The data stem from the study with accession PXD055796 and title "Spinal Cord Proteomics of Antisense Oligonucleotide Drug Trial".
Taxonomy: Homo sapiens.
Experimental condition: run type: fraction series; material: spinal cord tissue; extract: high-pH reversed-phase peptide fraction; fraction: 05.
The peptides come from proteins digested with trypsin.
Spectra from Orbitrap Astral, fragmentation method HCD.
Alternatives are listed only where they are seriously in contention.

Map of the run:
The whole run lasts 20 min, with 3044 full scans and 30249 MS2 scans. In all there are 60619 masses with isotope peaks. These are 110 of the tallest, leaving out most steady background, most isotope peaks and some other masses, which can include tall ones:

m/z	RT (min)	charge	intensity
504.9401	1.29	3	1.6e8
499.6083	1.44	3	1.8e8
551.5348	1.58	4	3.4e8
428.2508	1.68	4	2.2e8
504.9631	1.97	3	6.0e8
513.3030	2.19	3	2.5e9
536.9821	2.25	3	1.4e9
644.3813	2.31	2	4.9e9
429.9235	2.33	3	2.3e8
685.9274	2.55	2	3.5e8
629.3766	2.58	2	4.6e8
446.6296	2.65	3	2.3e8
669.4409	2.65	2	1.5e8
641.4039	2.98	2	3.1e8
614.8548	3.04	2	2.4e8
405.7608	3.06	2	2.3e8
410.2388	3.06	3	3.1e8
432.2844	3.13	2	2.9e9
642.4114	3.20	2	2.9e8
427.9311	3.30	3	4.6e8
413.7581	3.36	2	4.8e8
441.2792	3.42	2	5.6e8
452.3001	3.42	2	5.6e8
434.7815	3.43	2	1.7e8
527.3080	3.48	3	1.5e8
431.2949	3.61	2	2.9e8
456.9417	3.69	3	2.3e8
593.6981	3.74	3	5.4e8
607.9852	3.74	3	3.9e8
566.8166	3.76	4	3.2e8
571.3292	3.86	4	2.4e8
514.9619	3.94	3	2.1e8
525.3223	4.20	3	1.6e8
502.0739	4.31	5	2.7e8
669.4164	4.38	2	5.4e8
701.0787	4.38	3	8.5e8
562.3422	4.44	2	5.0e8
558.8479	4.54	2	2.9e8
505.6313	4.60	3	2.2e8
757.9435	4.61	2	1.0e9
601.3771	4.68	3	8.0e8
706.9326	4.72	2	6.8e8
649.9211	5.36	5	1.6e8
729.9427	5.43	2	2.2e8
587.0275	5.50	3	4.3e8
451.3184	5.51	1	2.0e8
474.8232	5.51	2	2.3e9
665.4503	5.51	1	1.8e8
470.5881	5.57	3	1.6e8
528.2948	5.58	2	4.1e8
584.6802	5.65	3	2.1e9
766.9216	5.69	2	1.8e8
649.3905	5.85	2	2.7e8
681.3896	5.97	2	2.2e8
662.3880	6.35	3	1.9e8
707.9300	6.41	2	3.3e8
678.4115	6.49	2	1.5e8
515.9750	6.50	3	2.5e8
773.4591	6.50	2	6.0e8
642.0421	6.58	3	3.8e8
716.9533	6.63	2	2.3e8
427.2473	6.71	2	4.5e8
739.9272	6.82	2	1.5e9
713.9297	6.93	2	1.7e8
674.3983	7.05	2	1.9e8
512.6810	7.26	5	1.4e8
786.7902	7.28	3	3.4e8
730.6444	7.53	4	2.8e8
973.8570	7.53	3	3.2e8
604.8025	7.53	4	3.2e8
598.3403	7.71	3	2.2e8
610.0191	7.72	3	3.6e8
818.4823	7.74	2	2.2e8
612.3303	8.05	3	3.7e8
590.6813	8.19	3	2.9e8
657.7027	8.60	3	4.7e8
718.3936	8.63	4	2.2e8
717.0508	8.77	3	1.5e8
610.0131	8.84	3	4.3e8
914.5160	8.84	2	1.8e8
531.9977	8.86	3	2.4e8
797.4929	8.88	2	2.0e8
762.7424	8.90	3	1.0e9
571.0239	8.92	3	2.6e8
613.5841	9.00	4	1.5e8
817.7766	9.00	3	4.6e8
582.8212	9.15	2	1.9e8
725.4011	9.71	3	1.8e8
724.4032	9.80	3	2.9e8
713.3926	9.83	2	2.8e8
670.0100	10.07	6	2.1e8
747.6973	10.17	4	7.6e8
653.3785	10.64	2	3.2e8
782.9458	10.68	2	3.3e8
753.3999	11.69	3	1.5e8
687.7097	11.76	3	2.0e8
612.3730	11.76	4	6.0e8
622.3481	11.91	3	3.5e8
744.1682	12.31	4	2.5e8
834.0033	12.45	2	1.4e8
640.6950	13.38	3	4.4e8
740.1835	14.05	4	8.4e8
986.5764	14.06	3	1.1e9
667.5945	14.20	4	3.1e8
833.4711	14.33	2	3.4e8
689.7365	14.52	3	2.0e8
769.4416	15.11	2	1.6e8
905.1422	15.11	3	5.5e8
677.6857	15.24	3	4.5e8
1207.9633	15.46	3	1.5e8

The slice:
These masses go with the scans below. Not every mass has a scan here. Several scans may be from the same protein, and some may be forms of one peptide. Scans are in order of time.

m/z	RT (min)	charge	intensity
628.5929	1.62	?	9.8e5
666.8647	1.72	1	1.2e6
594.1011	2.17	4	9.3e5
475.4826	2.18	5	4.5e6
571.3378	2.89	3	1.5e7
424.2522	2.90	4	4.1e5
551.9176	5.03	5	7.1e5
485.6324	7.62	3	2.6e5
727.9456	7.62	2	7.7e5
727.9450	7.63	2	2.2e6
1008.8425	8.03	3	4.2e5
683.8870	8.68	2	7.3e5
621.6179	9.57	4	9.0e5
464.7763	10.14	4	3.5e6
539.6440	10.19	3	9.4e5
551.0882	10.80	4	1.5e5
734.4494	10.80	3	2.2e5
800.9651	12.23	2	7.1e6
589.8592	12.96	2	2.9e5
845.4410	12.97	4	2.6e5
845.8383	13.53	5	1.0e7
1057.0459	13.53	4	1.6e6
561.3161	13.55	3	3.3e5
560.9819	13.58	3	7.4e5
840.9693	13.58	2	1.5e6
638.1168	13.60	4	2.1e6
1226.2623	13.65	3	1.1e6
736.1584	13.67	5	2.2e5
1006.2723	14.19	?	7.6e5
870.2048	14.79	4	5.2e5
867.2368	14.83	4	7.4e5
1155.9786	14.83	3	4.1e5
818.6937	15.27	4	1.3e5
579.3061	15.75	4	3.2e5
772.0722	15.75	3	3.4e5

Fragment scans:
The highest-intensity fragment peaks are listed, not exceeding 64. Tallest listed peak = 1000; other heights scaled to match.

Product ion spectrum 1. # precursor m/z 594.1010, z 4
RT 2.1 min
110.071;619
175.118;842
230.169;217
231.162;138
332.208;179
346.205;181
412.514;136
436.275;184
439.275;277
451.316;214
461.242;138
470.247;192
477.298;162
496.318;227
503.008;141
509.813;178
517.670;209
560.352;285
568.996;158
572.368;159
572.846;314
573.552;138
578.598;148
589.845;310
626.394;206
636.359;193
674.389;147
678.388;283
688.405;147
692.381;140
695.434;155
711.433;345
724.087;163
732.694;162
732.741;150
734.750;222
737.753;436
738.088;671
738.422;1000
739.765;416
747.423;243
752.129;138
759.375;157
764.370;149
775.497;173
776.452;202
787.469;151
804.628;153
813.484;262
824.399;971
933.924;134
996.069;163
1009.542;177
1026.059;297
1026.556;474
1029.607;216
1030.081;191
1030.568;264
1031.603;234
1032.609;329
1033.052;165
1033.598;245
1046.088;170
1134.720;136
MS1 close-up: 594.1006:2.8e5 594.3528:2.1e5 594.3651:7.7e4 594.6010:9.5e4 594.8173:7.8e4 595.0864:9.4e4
Proposed sequence: [TMTpro]-RTEITIVK[TMTpro]PQESAHR
Confidence: confident
Peak labels: 175.12 is y1, 470.25 is y4, 824.40 is y7, 678.39 is y9++, 231.16 is b1++, 346.21 is b3++, 509.81 is b6++, 775.50 is b8++, 1031.60 is b13++, 776.45 is y11-H2O++, 787.47 is b4-NH3, 589.85 is prec-NH3++++, 110.07 is imm H

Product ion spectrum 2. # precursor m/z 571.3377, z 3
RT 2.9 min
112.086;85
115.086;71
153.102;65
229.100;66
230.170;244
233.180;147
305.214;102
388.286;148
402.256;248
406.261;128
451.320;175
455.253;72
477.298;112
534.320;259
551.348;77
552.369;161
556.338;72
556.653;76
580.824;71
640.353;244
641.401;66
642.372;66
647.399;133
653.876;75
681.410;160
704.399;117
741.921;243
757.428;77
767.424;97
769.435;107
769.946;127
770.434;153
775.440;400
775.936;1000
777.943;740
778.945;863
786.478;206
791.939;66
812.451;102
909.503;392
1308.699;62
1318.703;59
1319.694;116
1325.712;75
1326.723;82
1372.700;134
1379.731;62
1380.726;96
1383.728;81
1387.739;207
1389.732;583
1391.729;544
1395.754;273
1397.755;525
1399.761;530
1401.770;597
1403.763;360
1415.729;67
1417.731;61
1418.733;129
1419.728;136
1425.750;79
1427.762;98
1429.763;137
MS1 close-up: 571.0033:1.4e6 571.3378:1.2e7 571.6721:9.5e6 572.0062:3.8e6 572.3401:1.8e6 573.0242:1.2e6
Proposed sequence: [TMTpro]-TAGLRPMETK[TMTpro]
Confidence: confident
Peak labels: 451.32 is y1, 552.37 is y2, 681.41 is y3, 812.45 is y4, 909.50 is y5, 455.25 is y5++, 653.88 is y9++, 406.26 is b1, 477.30 is b2, 534.32 is b3, 647.40 is b4, 402.26 is b5++, 580.82 is b8++, 786.48 is b5-NH3, 112.09 is imm R-NH3, 305.21 is cleaved tag

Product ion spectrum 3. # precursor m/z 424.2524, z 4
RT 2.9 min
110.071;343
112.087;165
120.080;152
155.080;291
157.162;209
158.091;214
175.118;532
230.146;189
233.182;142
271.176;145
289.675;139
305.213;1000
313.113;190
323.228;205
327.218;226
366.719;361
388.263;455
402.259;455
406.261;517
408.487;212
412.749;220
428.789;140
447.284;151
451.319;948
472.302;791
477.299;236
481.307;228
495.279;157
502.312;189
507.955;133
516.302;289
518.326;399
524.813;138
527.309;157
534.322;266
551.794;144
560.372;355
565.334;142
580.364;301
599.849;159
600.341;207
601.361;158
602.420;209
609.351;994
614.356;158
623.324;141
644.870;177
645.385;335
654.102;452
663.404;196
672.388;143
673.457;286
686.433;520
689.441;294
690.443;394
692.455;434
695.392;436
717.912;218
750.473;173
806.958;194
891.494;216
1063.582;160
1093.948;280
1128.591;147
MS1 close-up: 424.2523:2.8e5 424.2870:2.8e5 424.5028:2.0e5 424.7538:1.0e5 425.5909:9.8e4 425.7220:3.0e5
Relative to scan 2, this peptide measures about 18.01 Da lighter. Shared peaks include scan 2's b1, b2, b3, b5++ and y1. Shifted by that mass, divided by the ion's charge: scan 2's y3 to 663.40, y5 to 891.49, y9++ to 644.87.
Proposed sequence: [TMTpro]-TAGLRPMET[Dehydrated]K[TMTpro]
Confidence: likely
Next best: [TMTpro]-TAGLRPME[Dehydrated]TK[TMTpro] [unlikely]
Peak labels for the first candidate: 451.32 is y1, 663.40 is y3, 891.49 is y5, 609.35 is y8++, 644.87 is y9++, 406.26 is b1, 477.30 is b2, 534.32 is b3, 402.26 is b5++, 516.30 is b7++, 645.39 is y3-H2O, 600.34 is y8-H2O++, 565.33 is prec+++, 112.09 is imm R-NH3, 305.21 is cleaved tag

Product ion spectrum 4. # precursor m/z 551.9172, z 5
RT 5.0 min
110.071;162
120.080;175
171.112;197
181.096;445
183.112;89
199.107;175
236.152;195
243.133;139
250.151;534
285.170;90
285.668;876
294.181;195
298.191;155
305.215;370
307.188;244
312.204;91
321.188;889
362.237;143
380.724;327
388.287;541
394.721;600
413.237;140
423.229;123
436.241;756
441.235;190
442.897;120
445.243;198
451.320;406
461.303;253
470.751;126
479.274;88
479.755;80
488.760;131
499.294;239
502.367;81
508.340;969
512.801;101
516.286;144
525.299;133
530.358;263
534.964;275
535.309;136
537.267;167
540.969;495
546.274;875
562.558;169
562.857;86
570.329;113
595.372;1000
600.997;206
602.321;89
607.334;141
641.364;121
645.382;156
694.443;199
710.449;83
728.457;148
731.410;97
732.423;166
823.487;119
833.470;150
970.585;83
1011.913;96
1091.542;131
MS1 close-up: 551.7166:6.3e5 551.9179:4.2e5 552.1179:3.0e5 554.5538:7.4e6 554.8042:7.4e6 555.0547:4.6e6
Proposed sequence: [TMTpro]-GHAAFTSDPK[TMTpro]PTIEVSGK[TMTpro] as its M+1 isotope
Confidence: confident
Peak labels: 451.32 is y1, 508.34 is y2, 595.37 is y3, 298.19 is y3++, 694.44 is y4, 823.49 is y5, 362.24 is b1, 499.29 is b2, 250.15 is b2++, 570.33 is b3, 285.67 is b3++, 641.36 is b4, 321.19 is b4++, 394.72 is b5++, 445.24 is b6++, 488.76 is b7++, 1091.54 is b8, 546.27 is b8++, 540.97 is b10+++, 436.24 is b6-H2O++, 479.76 is b7-H2O++, 537.27 is b8-H2O++, 171.11 is int. PT-CO, 181.10 is int. PT-H2O, 199.11 is int. PT, 243.13 is int. IE, 441.24 is int. PTIE, 502.37 is int. PK[TMTpro]-CO, 530.36 is int. PK[TMTpro], 728.46 is int. PK[TMTpro]PT, 732.42 is int. SDPK[TMTpro], 970.59 is int. PK[TMTpro]PTIE, 110.07 is imm H, 120.08 is imm F, 305.22 is cleaved tag

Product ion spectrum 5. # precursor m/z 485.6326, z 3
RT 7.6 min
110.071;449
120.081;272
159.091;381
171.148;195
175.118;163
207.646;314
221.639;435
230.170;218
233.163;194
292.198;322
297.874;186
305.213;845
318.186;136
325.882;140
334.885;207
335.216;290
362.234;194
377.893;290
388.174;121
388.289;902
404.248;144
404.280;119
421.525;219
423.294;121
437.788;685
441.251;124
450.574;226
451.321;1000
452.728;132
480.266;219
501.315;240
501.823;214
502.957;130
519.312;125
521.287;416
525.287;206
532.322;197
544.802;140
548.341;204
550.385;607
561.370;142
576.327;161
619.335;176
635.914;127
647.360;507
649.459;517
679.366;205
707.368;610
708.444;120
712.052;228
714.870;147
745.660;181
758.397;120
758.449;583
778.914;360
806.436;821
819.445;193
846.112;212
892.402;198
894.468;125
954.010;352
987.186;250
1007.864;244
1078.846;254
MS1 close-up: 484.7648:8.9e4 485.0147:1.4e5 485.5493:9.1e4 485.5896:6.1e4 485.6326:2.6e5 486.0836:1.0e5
Proposed sequence: [TMTpro]-ESWVVVK[TMTpro]
Confidence: probable
Peak labels: 451.32 is y1, 550.39 is y2, 649.46 is y3, 521.29 is b2, 707.37 is b3, 806.44 is b4, 679.37 is a3, 159.09 is imm W, 305.21 is cleaved tag

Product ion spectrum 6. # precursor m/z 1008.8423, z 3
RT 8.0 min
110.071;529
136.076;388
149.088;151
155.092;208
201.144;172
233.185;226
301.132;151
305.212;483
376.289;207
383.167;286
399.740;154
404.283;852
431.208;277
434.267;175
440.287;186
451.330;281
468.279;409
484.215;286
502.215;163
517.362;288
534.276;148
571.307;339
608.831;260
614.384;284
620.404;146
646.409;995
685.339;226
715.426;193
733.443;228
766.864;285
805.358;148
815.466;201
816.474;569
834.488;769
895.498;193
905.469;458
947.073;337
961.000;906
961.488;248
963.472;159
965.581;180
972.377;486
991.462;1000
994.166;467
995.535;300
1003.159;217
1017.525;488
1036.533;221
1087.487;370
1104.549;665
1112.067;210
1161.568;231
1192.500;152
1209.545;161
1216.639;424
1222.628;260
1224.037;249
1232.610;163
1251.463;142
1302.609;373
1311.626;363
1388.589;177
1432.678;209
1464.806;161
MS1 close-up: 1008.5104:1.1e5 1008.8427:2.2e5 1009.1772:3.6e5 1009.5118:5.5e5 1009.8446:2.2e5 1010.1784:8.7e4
Proposed sequence: [TMTpro]-VLESTPNNGYLYHQIGC[Carbamidomethyl]C[Carbamidomethyl]YK[TMTpro]
Confidence: confident
Peak labels: 614.38 is y2, 991.46 is y5, 1104.55 is y6, 1232.61 is y7, 685.34 is y8++, 766.86 is y9++, 404.28 is b1, 517.36 is b2, 646.41 is b3, 733.44 is b4, 834.49 is b5, 1216.64 is b9, 961.00 is b14++, 1017.53 is b15++, 1302.61 is y19-NH3++, 715.43 is b4-H2O, 816.47 is b5-H2O, 376.29 is a1, 1003.16 is prec-NH3+++, 383.17 is int. PNNG, 110.07 is imm H, 136.08 is imm Y, 305.21 is cleaved tag

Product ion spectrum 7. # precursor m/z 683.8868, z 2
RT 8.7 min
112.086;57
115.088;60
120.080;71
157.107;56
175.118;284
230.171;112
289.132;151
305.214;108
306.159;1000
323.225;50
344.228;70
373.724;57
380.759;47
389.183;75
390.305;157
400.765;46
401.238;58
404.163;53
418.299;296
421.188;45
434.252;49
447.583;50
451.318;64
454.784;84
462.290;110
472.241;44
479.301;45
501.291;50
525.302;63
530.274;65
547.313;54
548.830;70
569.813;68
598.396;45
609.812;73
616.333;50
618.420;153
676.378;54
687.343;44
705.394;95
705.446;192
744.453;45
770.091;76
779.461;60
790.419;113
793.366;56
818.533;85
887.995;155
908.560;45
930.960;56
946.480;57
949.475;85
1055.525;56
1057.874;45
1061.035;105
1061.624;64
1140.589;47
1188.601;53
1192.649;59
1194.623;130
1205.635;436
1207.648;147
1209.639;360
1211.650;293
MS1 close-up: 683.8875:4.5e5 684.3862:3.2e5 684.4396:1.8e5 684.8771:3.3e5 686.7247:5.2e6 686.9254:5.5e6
Proposed sequence: [TMTpro]-ILSSIQDMR
Confidence: confident
Peak labels: 175.12 is y1, 306.16 is y2, 421.19 is y3, 949.48 is y8, 418.30 is b1, 618.42 is b3, 705.45 is b4, 818.53 is b5, 1061.62 is b7, 1192.65 is b8, 157.11 is y1-H2O, 289.13 is y2-NH3, 404.16 is y3-NH3, 390.31 is a1, 401.24 is int. LSSI, 112.09 is imm R-NH3, 305.21 is cleaved tag

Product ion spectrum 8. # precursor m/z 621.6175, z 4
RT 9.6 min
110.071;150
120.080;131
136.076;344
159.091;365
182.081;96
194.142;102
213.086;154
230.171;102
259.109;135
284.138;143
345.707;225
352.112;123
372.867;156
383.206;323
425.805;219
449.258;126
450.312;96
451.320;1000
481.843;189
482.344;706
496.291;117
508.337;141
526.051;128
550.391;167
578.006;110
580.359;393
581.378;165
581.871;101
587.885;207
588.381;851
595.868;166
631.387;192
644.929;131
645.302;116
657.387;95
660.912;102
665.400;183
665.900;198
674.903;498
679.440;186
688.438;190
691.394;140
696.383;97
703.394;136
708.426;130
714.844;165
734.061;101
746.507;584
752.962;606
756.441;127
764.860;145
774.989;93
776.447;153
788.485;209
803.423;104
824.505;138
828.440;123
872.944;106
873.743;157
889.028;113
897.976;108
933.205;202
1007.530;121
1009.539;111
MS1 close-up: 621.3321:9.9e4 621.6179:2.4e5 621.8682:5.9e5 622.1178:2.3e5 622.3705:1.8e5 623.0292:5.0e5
Proposed sequence: [TMTpro]-LK[TMTpro]LPDLSEAAEQEK[TMTpro]
Confidence: confident
Peak labels: 451.32 is y1, 580.36 is y2, 708.43 is y3, 425.81 is b2++, 482.34 is b3++, 588.38 is b5++, 644.93 is b6++, 688.44 is b7++, 752.96 is b8++, 788.49 is b9++, 691.39 is y3-NH3, 345.71 is y3-H2O++, 679.44 is b7-H2O++

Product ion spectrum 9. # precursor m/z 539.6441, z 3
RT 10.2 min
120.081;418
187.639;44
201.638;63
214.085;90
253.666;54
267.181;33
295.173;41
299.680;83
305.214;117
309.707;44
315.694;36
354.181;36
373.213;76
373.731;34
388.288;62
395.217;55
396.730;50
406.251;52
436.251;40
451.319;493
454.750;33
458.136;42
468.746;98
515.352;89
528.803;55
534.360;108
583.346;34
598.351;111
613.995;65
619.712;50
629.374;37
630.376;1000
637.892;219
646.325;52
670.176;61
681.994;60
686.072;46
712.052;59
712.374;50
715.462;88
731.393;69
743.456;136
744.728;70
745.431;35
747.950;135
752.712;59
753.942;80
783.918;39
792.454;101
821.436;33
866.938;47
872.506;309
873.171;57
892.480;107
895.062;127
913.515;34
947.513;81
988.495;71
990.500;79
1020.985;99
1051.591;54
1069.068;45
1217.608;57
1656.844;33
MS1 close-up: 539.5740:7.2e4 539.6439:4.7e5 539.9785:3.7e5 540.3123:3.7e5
Proposed sequence: [TMTpro]-PLDIEFM[Oxidation]K[TMTpro]
Confidence: probable
Peak labels: 451.32 is y1, 598.35 is y2, 299.68 is y2++, 745.43 is y3, 373.21 is y3++, 515.35 is b2, 630.38 is b3, 743.46 is b4, 872.51 is b5, 715.46 is a4, 120.08 is imm F, 305.21 is cleaved tag

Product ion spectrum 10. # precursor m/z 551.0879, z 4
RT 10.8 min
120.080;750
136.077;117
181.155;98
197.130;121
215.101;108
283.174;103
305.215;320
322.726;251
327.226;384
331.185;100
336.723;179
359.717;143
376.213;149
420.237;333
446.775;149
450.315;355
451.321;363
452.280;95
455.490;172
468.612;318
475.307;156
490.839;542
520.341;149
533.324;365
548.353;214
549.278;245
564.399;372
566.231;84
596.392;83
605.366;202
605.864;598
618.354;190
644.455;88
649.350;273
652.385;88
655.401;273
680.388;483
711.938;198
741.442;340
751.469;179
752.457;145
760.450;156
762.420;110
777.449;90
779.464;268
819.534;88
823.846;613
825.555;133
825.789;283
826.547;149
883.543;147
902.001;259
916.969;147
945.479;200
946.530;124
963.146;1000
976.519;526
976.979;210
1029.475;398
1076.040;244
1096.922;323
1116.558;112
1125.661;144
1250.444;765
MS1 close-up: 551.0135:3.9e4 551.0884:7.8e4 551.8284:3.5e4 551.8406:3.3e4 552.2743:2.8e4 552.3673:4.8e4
Proposed sequence: [TMTpro]-DLFVIVDDPK[TMTpro]K[TMTpro]
Confidence: confident
Peak labels: 451.32 is y1, 490.84 is y3++, 548.35 is y4++, 605.86 is y5++, 655.40 is y6++, 711.94 is y7++, 420.24 is b1, 533.32 is b2, 680.39 is b3, 779.46 is b4, 751.47 is a4, 120.08 is imm F, 305.22 is cleaved tag

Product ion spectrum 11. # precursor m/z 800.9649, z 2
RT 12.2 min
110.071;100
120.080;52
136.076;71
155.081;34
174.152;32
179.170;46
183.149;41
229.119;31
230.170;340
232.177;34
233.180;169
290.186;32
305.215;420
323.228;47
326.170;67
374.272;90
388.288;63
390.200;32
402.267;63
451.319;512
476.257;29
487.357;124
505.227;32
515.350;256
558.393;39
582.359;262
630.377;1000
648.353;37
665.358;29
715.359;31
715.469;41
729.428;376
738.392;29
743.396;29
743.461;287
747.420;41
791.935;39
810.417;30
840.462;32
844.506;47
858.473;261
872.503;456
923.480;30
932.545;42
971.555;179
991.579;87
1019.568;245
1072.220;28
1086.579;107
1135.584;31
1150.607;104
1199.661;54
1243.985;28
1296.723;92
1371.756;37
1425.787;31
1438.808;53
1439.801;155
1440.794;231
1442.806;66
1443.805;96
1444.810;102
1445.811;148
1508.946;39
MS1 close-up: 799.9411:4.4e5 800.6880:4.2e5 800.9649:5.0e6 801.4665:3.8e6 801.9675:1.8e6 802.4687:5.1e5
Relative to scan 9, the neutral mass is about 16.00 Da lighter. Recurring here: scan 9's b2, b3, b4, b5 and y1. Shifted by that mass: that scan's y2 to 582.36, y3 to 729.43.
Proposed sequence: [TMTpro]-PLDIEFMK[TMTpro]
Confidence: probable
Peak labels: 451.32 is y1, 582.36 is y2, 729.43 is y3, 858.47 is y4, 971.56 is y5, 1086.58 is y6, 1199.66 is y7, 402.27 is b1, 515.35 is b2, 630.38 is b3, 743.46 is b4, 872.50 is b5, 1019.57 is b6, 1150.61 is b7, 840.46 is y4-H2O, 374.27 is a1, 487.36 is a2, 715.47 is a4, 844.51 is a5, 991.58 is a6, 229.12 is int. LD, 390.20 is int. IEF, 505.23 is int. DIEF, 120.08 is imm F, 305.22 is cleaved tag

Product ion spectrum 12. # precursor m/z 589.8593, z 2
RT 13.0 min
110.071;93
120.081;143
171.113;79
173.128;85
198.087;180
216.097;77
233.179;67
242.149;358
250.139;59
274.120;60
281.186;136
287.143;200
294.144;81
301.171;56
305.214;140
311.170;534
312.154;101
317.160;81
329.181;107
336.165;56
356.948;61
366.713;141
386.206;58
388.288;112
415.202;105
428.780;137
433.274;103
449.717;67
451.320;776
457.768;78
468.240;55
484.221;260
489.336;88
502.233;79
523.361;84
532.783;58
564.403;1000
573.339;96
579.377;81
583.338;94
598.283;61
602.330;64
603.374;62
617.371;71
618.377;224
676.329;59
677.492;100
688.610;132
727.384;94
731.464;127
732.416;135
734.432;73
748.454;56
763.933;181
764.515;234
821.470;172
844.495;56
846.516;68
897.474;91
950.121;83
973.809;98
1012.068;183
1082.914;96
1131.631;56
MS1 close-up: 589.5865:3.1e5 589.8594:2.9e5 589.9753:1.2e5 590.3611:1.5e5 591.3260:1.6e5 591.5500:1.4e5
Proposed sequence: [Acetyl]-MLQSLLK[TMTpro]
Confidence: probable
Next best: [Acetyl]-MLQSIIK[TMTpro] [unlikely]
Peak labels for the first candidate: 451.32 is y1, 564.40 is y2, 677.49 is y3, 764.52 is y4, 287.14 is b2, 415.20 is b3, 502.23 is b4, 484.22 is b4-H2O, 598.28 is b5-NH3, 311.17 is int. LQS-H2O, 329.18 is int. LQS, 305.21 is cleaved tag

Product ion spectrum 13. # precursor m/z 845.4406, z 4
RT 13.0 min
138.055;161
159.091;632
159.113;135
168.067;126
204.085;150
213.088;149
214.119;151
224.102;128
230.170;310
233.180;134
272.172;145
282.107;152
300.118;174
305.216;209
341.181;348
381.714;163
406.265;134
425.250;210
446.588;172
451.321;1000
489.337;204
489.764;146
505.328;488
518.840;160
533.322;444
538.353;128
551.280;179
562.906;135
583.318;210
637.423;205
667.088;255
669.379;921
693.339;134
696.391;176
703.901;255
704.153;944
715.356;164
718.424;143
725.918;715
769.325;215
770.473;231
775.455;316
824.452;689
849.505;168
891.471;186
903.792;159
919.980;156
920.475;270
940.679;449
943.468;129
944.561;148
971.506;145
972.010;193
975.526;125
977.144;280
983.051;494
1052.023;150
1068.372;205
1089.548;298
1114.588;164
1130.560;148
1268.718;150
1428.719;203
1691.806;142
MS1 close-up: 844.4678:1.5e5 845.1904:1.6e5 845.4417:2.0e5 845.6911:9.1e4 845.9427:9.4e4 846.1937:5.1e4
Proposed sequence: [TMTpro]-EVYQPGSVLDFPRRPPWSYEMSK[TMTpro] as its M+2 isotope
Confidence: possible
Next best: [TMTpro]-EVYQ[Deamidated]PGSVLDFPRRPPWSYEMSK[TMTpro] as its M+1 isotope [unlikely]
Peak labels for the first candidate: 451.32 is y1, 538.35 is y2, 1428.72 is y9, 533.32 is b2, 696.39 is b3, 824.45 is b4, 406.27 is a1, 505.33 is a2, 341.18 is int. PGSV, 159.09 is imm W, 305.22 is cleaved tag

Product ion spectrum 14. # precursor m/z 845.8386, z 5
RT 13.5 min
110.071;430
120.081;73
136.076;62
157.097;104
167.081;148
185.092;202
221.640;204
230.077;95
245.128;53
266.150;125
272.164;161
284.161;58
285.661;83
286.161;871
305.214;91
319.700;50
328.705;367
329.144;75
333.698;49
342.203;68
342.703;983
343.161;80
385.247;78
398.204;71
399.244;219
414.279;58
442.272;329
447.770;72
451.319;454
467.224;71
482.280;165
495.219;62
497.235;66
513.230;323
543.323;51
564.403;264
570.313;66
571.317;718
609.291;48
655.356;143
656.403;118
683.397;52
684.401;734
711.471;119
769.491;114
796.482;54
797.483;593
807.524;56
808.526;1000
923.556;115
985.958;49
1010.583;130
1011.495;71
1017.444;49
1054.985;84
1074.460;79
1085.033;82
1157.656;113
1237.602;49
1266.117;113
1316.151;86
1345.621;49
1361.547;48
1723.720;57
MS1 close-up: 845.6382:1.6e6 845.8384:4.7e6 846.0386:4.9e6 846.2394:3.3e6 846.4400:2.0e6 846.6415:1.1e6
Proposed sequence: [TMTpro]-HELLPSVNDITAVGPAHFYATNDHYFSDPFLK[TMTpro] as its M+1 isotope
Confidence: confident
Peak labels: 451.32 is y1, 564.40 is y2, 711.47 is y3, 808.53 is y4, 923.56 is y5, 1010.58 is y6, 1157.66 is y7, 1011.50 is y14++, 1085.03 is y15++, 1237.60 is y18++, 1266.12 is y19++, 442.27 is b1, 221.64 is b1++, 571.32 is b2, 286.16 is b2++, 684.40 is b3, 342.70 is b3++, 797.48 is b4, 399.24 is b4++, 447.77 is b5++, 655.36 is b9++, 333.70 is b3-H2O++, 482.28 is b6-H2O++, 414.28 is a1, 543.32 is a2, 656.40 is a3, 769.49 is a4, 157.10 is int. VG, 167.08 is int. PS-H2O, 185.09 is int. PS, 230.08 is int. ND, 245.13 is int. PF, 266.15 is int. PSV-H2O, 284.16 is int. PSV, 329.14 is int. VND, 343.16 is int. NDI, 385.25 is int. ITAV, 398.20 is int. PSVN, 513.23 is int. PSVND, 110.07 is imm H, 120.08 is imm F, 136.08 is imm Y, 305.21 is cleaved tag

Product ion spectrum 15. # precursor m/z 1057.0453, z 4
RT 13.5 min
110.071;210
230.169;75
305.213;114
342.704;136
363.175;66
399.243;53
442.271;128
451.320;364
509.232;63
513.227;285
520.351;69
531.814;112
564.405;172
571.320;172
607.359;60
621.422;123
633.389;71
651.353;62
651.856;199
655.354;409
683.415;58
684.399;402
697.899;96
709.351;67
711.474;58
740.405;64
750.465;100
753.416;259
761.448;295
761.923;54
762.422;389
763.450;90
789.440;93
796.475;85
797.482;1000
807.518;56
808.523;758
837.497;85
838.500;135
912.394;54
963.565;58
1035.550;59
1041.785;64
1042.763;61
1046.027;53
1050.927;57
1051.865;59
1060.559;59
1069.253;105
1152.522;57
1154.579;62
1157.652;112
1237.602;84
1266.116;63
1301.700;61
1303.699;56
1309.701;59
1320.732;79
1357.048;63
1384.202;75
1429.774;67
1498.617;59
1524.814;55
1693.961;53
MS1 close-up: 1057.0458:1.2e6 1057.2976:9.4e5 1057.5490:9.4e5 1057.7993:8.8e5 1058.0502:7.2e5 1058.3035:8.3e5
Proposed sequence: [TMTpro]-HELLPSVNDITAVGPAHFYATNDHYFSDPFLK[TMTpro] as its M+1 isotope
Confidence: probable
Peak labels: 451.32 is y1, 564.41 is y2, 711.47 is y3, 808.52 is y4, 1157.65 is y7, 1320.73 is y8, 1237.60 is y18++, 1266.12 is y19++, 442.27 is b1, 571.32 is b2, 684.40 is b3, 342.70 is b3++, 797.48 is b4, 399.24 is b4++, 1309.70 is b9, 655.35 is b9++, 762.42 is b11++, 1693.96 is b13, 1384.20 is b23++, 1303.70 is y8-NH3, 651.86 is y8-H2O++, 963.57 is b6-H2O, 531.81 is b7-H2O++, 753.42 is b11-H2O++, 789.44 is b12-NH3++, 363.18 is int. GPAH, 513.23 is int. PSVND, 110.07 is imm H, 305.21 is cleaved tag

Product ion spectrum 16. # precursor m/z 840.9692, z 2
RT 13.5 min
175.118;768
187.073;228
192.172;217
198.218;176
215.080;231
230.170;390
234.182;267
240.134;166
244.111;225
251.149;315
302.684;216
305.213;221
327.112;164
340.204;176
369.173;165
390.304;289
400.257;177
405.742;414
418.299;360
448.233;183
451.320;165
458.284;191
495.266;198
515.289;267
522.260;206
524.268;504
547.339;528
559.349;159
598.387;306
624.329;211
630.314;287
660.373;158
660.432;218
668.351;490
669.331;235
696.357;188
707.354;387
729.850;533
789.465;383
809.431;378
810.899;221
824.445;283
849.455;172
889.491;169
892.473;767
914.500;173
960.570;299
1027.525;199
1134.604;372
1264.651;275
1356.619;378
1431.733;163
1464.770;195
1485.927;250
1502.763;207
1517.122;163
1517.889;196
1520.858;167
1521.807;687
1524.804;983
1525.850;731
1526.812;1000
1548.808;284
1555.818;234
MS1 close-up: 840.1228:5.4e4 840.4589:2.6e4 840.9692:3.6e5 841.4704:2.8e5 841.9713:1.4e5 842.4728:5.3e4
Proposed sequence: [TMTpro]-IELEGISVMVMR
Confidence: probable
Peak labels: 175.12 is y1, 892.47 is y8, 1134.60 is y10, 418.30 is b1, 547.34 is b2, 660.43 is b3, 789.47 is b4, 390.30 is a1, 305.21 is cleaved tag

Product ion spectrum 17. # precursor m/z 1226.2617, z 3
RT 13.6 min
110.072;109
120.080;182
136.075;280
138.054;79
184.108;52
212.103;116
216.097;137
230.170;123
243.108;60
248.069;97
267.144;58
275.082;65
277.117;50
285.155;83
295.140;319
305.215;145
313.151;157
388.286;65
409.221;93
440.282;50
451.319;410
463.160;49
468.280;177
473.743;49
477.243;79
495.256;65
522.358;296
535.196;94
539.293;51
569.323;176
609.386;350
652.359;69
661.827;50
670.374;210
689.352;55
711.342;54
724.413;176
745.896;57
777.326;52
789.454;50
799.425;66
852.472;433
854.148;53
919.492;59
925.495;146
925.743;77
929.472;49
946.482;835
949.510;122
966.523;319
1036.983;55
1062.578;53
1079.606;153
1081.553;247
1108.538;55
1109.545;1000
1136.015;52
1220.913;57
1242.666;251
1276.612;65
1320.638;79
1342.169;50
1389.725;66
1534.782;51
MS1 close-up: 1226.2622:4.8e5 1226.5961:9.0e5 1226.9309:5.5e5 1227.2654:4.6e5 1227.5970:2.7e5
Proposed sequence: [TMTpro]-YTTFEYPNTISFSC[Carbamidomethyl]NTGFYLNGADSAK[TMTpro]
Confidence: confident
Peak labels: 451.32 is y1, 522.36 is y2, 609.39 is y3, 724.41 is y4, 852.47 is y6, 966.52 is y7, 1079.61 is y8, 1242.67 is y9, 1389.73 is y10, 468.28 is b1, 569.32 is b2, 670.37 is b3, 946.48 is b5, 1109.55 is b6, 1320.64 is b8, 1534.78 is b10, 1062.58 is y8-NH3, 652.36 is b3-H2O, 799.43 is b4-H2O, 440.28 is a1, 1081.55 is a6, 184.11 is int. PN-CO, 212.10 is int. PN, 216.10 is int. NT, 243.11 is int. NGA, 248.07 is int. SC[Carbamidomethyl], 275.08 is int. C[Carbamidomethyl]N, 277.12 is int. FE, 285.16 is int. LNG, 295.14 is int. PNT-H2O, 313.15 is int. PNT, 463.16 is int. SC[Carbamidomethyl]NT, 120.08 is imm F, 136.08 is imm Y, 305.22 is cleaved tag

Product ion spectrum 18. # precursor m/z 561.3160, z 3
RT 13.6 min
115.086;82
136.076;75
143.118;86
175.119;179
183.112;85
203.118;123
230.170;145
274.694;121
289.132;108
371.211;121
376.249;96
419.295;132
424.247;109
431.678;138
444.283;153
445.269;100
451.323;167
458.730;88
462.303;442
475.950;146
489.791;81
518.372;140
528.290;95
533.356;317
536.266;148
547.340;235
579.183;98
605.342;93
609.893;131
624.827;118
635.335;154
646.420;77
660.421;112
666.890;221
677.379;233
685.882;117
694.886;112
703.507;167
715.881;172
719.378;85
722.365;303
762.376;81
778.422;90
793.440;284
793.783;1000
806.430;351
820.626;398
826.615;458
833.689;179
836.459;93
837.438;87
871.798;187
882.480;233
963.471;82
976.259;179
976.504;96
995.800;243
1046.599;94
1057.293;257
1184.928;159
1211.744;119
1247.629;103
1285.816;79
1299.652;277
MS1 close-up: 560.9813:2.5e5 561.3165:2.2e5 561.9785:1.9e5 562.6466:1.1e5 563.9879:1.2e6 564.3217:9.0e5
Proposed sequence: [TMTpro]-IELEGISVMVMR as its M+1 isotope
Confidence: probable
Peak labels: 175.12 is y1, 203.12 is y3++, 536.27 is y4, 635.34 is y5, 722.37 is y6, 547.34 is b2, 660.42 is b3, 1046.60 is b7, 289.13 is y2-NH3

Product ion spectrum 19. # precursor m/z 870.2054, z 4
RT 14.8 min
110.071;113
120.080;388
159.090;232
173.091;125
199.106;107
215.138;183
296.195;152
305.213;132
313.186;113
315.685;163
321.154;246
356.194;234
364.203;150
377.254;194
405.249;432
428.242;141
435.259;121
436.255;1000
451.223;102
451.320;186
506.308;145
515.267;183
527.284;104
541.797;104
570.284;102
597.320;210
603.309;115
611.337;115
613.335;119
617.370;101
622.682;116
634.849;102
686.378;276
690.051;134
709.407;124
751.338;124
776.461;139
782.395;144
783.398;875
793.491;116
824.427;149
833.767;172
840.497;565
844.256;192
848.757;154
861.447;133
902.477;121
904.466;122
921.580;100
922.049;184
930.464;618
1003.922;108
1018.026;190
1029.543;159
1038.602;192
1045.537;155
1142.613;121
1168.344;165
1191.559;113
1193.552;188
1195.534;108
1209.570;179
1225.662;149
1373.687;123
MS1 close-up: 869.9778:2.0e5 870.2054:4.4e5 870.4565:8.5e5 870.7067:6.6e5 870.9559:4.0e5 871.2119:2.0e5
Proposed sequence: [TMTpro]-EYWFVLTAENLSWYK[TMTpro]DDEEK[TMTpro]
Confidence: confident
Peak labels: 451.32 is y1, 709.41 is y3, 824.43 is y4, 686.38 is y6++, 904.47 is y9++, 603.31 is y9+++, 1018.03 is y11++, 597.32 is b2, 783.40 is b3, 930.46 is b4, 1029.54 is b5, 1142.61 is b6, 1225.66 is b7-H2O, 120.08 is imm F, 159.09 is imm W, 305.21 is cleaved tag

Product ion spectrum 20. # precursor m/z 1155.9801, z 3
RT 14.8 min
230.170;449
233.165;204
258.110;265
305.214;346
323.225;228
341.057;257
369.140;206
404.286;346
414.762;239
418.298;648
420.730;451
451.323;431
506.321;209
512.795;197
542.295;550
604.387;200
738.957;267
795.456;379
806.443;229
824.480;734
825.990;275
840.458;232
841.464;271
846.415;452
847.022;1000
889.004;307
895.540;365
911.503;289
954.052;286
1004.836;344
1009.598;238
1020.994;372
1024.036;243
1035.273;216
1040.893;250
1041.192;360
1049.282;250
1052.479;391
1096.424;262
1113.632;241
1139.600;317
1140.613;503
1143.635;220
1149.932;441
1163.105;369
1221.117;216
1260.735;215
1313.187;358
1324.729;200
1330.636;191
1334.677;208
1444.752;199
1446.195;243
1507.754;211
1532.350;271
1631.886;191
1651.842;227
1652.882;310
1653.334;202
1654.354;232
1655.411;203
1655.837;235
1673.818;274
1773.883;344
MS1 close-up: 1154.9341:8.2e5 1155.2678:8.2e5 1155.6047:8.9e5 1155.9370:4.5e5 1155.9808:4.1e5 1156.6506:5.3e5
Proposed sequence: [TMTpro]-VLSVDESIIK[TMTpro]PEQEFFTAPFEK[TMTpro]
Confidence: probable
Peak labels: 451.32 is y1, 824.48 is y4, 1143.64 is y7, 1773.88 is y12, 1324.73 is y17++, 404.29 is b1, 604.39 is b3, 1260.74 is b9, 847.02 is b10++, 895.54 is b11++, 305.21 is cleaved tag

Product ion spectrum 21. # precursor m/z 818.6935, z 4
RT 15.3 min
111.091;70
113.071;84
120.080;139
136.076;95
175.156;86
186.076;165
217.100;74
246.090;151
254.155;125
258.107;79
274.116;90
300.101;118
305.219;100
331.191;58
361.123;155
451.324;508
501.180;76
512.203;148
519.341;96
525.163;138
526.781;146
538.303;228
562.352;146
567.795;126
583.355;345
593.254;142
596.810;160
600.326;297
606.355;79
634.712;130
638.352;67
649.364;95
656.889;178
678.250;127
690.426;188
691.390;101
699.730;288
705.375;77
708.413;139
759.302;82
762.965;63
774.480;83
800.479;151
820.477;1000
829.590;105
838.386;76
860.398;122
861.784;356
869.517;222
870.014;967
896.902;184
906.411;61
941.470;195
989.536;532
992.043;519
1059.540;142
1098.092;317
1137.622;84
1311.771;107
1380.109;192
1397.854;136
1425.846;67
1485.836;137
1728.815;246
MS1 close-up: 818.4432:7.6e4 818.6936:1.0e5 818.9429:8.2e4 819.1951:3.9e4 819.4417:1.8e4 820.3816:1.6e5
Proposed sequence: [TMTpro]-LK[TMTpro]AEDFIVDVINMDYGMQEK[TMTpro] as its M+1 isotope
Confidence: probable
Peak labels: 451.32 is y1, 708.41 is y3, 1059.54 is y6, 583.36 is b5++, 656.89 is b6++, 1425.85 is b7, 762.97 is b8++, 820.48 is b9++, 870.01 is b10++, 562.35 is y2-H2O, 691.39 is y3-NH3, 1728.82 is y12-H2O, 1098.09 is b14-NH3++, 1397.85 is a7, 120.08 is imm F, 136.08 is imm Y

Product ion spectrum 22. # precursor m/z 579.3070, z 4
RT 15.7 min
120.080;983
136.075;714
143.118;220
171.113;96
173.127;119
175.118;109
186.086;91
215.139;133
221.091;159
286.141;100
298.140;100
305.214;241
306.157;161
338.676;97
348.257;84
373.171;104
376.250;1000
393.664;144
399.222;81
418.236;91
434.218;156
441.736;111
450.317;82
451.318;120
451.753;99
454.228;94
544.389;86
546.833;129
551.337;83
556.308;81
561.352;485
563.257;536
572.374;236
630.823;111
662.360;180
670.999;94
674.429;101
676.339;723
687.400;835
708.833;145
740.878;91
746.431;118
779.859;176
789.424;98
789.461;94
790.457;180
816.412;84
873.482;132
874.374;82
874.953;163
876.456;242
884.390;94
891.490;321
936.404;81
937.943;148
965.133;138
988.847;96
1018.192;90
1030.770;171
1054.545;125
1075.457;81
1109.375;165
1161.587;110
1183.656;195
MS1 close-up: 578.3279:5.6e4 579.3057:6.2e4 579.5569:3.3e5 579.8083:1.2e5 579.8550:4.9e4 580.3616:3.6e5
Proposed sequence: [TMTpro]-APVDFGYVGIDSILEQMR
Confidence: confident
Peak labels: 175.12 is y1, 306.16 is y2, 434.22 is y3, 563.26 is y4, 676.34 is y5, 338.68 is y5++, 789.42 is y6, 876.46 is y7, 1161.59 is y10, 630.82 is y11++, 740.88 is y13++, 376.25 is b1, 572.37 is b3, 687.40 is b4, 891.49 is b6, 1054.55 is b7, 873.48 is b6-H2O, 348.26 is a1, 143.12 is int. GI-CO, 171.11 is int. GI, 221.09 is int. GY, 373.17 is int. GIDS, 120.08 is imm F, 136.08 is imm Y, 305.21 is cleaved tag

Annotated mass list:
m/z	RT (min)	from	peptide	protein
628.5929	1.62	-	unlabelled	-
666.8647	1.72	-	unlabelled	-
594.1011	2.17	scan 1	[TMTpro]-RTEITIVK[TMTpro]PQESAHR	SEPTIN9
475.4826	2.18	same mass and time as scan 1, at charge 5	[TMTpro]-RTEITIVK[TMTpro]PQESAHR	SEPTIN9
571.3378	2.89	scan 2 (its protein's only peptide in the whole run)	[TMTpro]-TAGLRPMETK[TMTpro]	NMT1 (rests on one peptide)
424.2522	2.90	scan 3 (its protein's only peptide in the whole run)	[TMTpro]-TAGLRPMET[Dehydrated]K[TMTpro] (site uncertain)	NMT1 (rests on one peptide)
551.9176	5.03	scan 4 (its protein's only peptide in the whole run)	[TMTpro]-GHAAFTSDPK[TMTpro]PTIEVSGK[TMTpro] as its M+1 isotope	GSR (rests on one peptide)
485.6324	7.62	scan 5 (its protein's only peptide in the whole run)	[TMTpro]-ESWVVVK[TMTpro]	RUSF1 (rests on one peptide)
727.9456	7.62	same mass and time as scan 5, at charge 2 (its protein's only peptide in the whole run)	[TMTpro]-ESWVVVK[TMTpro]	RUSF1 (rests on one peptide)
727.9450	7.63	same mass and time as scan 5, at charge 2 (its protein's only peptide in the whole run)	[TMTpro]-ESWVVVK[TMTpro]	RUSF1 (rests on one peptide)
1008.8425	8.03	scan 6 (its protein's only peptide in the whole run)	[TMTpro]-VLESTPNNGYLYHQIGC[Carbamidomethyl]C[Carbamidomethyl]YK[TMTpro]	IFIT3 (rests on one peptide)
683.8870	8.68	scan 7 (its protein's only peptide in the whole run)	[TMTpro]-ILSSIQDMR	EPHB3 (rests on one peptide)
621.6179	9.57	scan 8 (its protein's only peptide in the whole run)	[TMTpro]-LK[TMTpro]LPDLSEAAEQEK[TMTpro]	IRAG1 (rests on one peptide)
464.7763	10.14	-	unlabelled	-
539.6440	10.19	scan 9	[TMTpro]-PLDIEFM[Oxidation]K[TMTpro]	SEPTIN9 (or a close relative)
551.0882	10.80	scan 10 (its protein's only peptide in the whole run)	[TMTpro]-DLFVIVDDPK[TMTpro]K[TMTpro]	SNX30 (rests on one peptide)
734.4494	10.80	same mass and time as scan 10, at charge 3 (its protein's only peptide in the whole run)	[TMTpro]-DLFVIVDDPK[TMTpro]K[TMTpro]	SNX30 (rests on one peptide)
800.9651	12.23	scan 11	[TMTpro]-PLDIEFMK[TMTpro]	SEPTIN9 (or a close relative)
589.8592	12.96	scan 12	[Acetyl]-MLQSLLK[TMTpro]	MYO6 (or a close relative)
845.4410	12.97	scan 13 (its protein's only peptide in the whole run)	[TMTpro]-EVYQPGSVLDFPRRPPWSYEMSK[TMTpro] as its M+2 isotope (uncertain)	GNL1, if the peptide is right (rests on one peptide)
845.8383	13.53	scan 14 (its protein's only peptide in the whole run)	[TMTpro]-HELLPSVNDITAVGPAHFYATNDHYFSDPFLK[TMTpro] as its M+1 isotope	PON2 (rests on one peptide)
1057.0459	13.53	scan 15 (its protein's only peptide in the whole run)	[TMTpro]-HELLPSVNDITAVGPAHFYATNDHYFSDPFLK[TMTpro] as its M+1 isotope	PON2 (rests on one peptide)
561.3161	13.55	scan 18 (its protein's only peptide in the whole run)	[TMTpro]-IELEGISVMVMR as its M+1 isotope	GAN (rests on one peptide)
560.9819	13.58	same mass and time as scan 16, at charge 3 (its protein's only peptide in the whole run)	[TMTpro]-IELEGISVMVMR	GAN (rests on one peptide)
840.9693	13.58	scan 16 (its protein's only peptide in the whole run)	[TMTpro]-IELEGISVMVMR	GAN (rests on one peptide)
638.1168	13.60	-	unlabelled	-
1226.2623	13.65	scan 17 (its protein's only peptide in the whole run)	[TMTpro]-YTTFEYPNTISFSC[Carbamidomethyl]NTGFYLNGADSAK[TMTpro]	APOH (rests on one peptide)
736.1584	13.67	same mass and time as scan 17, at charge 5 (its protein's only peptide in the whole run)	[TMTpro]-YTTFEYPNTISFSC[Carbamidomethyl]NTGFYLNGADSAK[TMTpro]	APOH (rests on one peptide)
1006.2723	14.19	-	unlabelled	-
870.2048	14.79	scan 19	[TMTpro]-EYWFVLTAENLSWYK[TMTpro]DDEEK[TMTpro]	DNM1
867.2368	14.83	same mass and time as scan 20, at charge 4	[TMTpro]-VLSVDESIIK[TMTpro]PEQEFFTAPFEK[TMTpro]	ANO6
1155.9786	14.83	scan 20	[TMTpro]-VLSVDESIIK[TMTpro]PEQEFFTAPFEK[TMTpro]	ANO6
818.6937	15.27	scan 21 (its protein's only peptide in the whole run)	[TMTpro]-LK[TMTpro]AEDFIVDVINMDYGMQEK[TMTpro] as its M+1 isotope	SAMHD1 (rests on one peptide)
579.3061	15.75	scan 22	[TMTpro]-APVDFGYVGIDSILEQMR	SEPTIN9
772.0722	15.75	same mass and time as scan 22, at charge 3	[TMTpro]-APVDFGYVGIDSILEQMR	SEPTIN9

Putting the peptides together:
- Scans 1, 9, 11 and 22: 3 peptides of Septin-9 (SEPTIN9, Q9UHD8). These scans cover residues 149-163, 272-289 and 424-431 of its 586 residues. 1 of the peptides could also come from a close relative.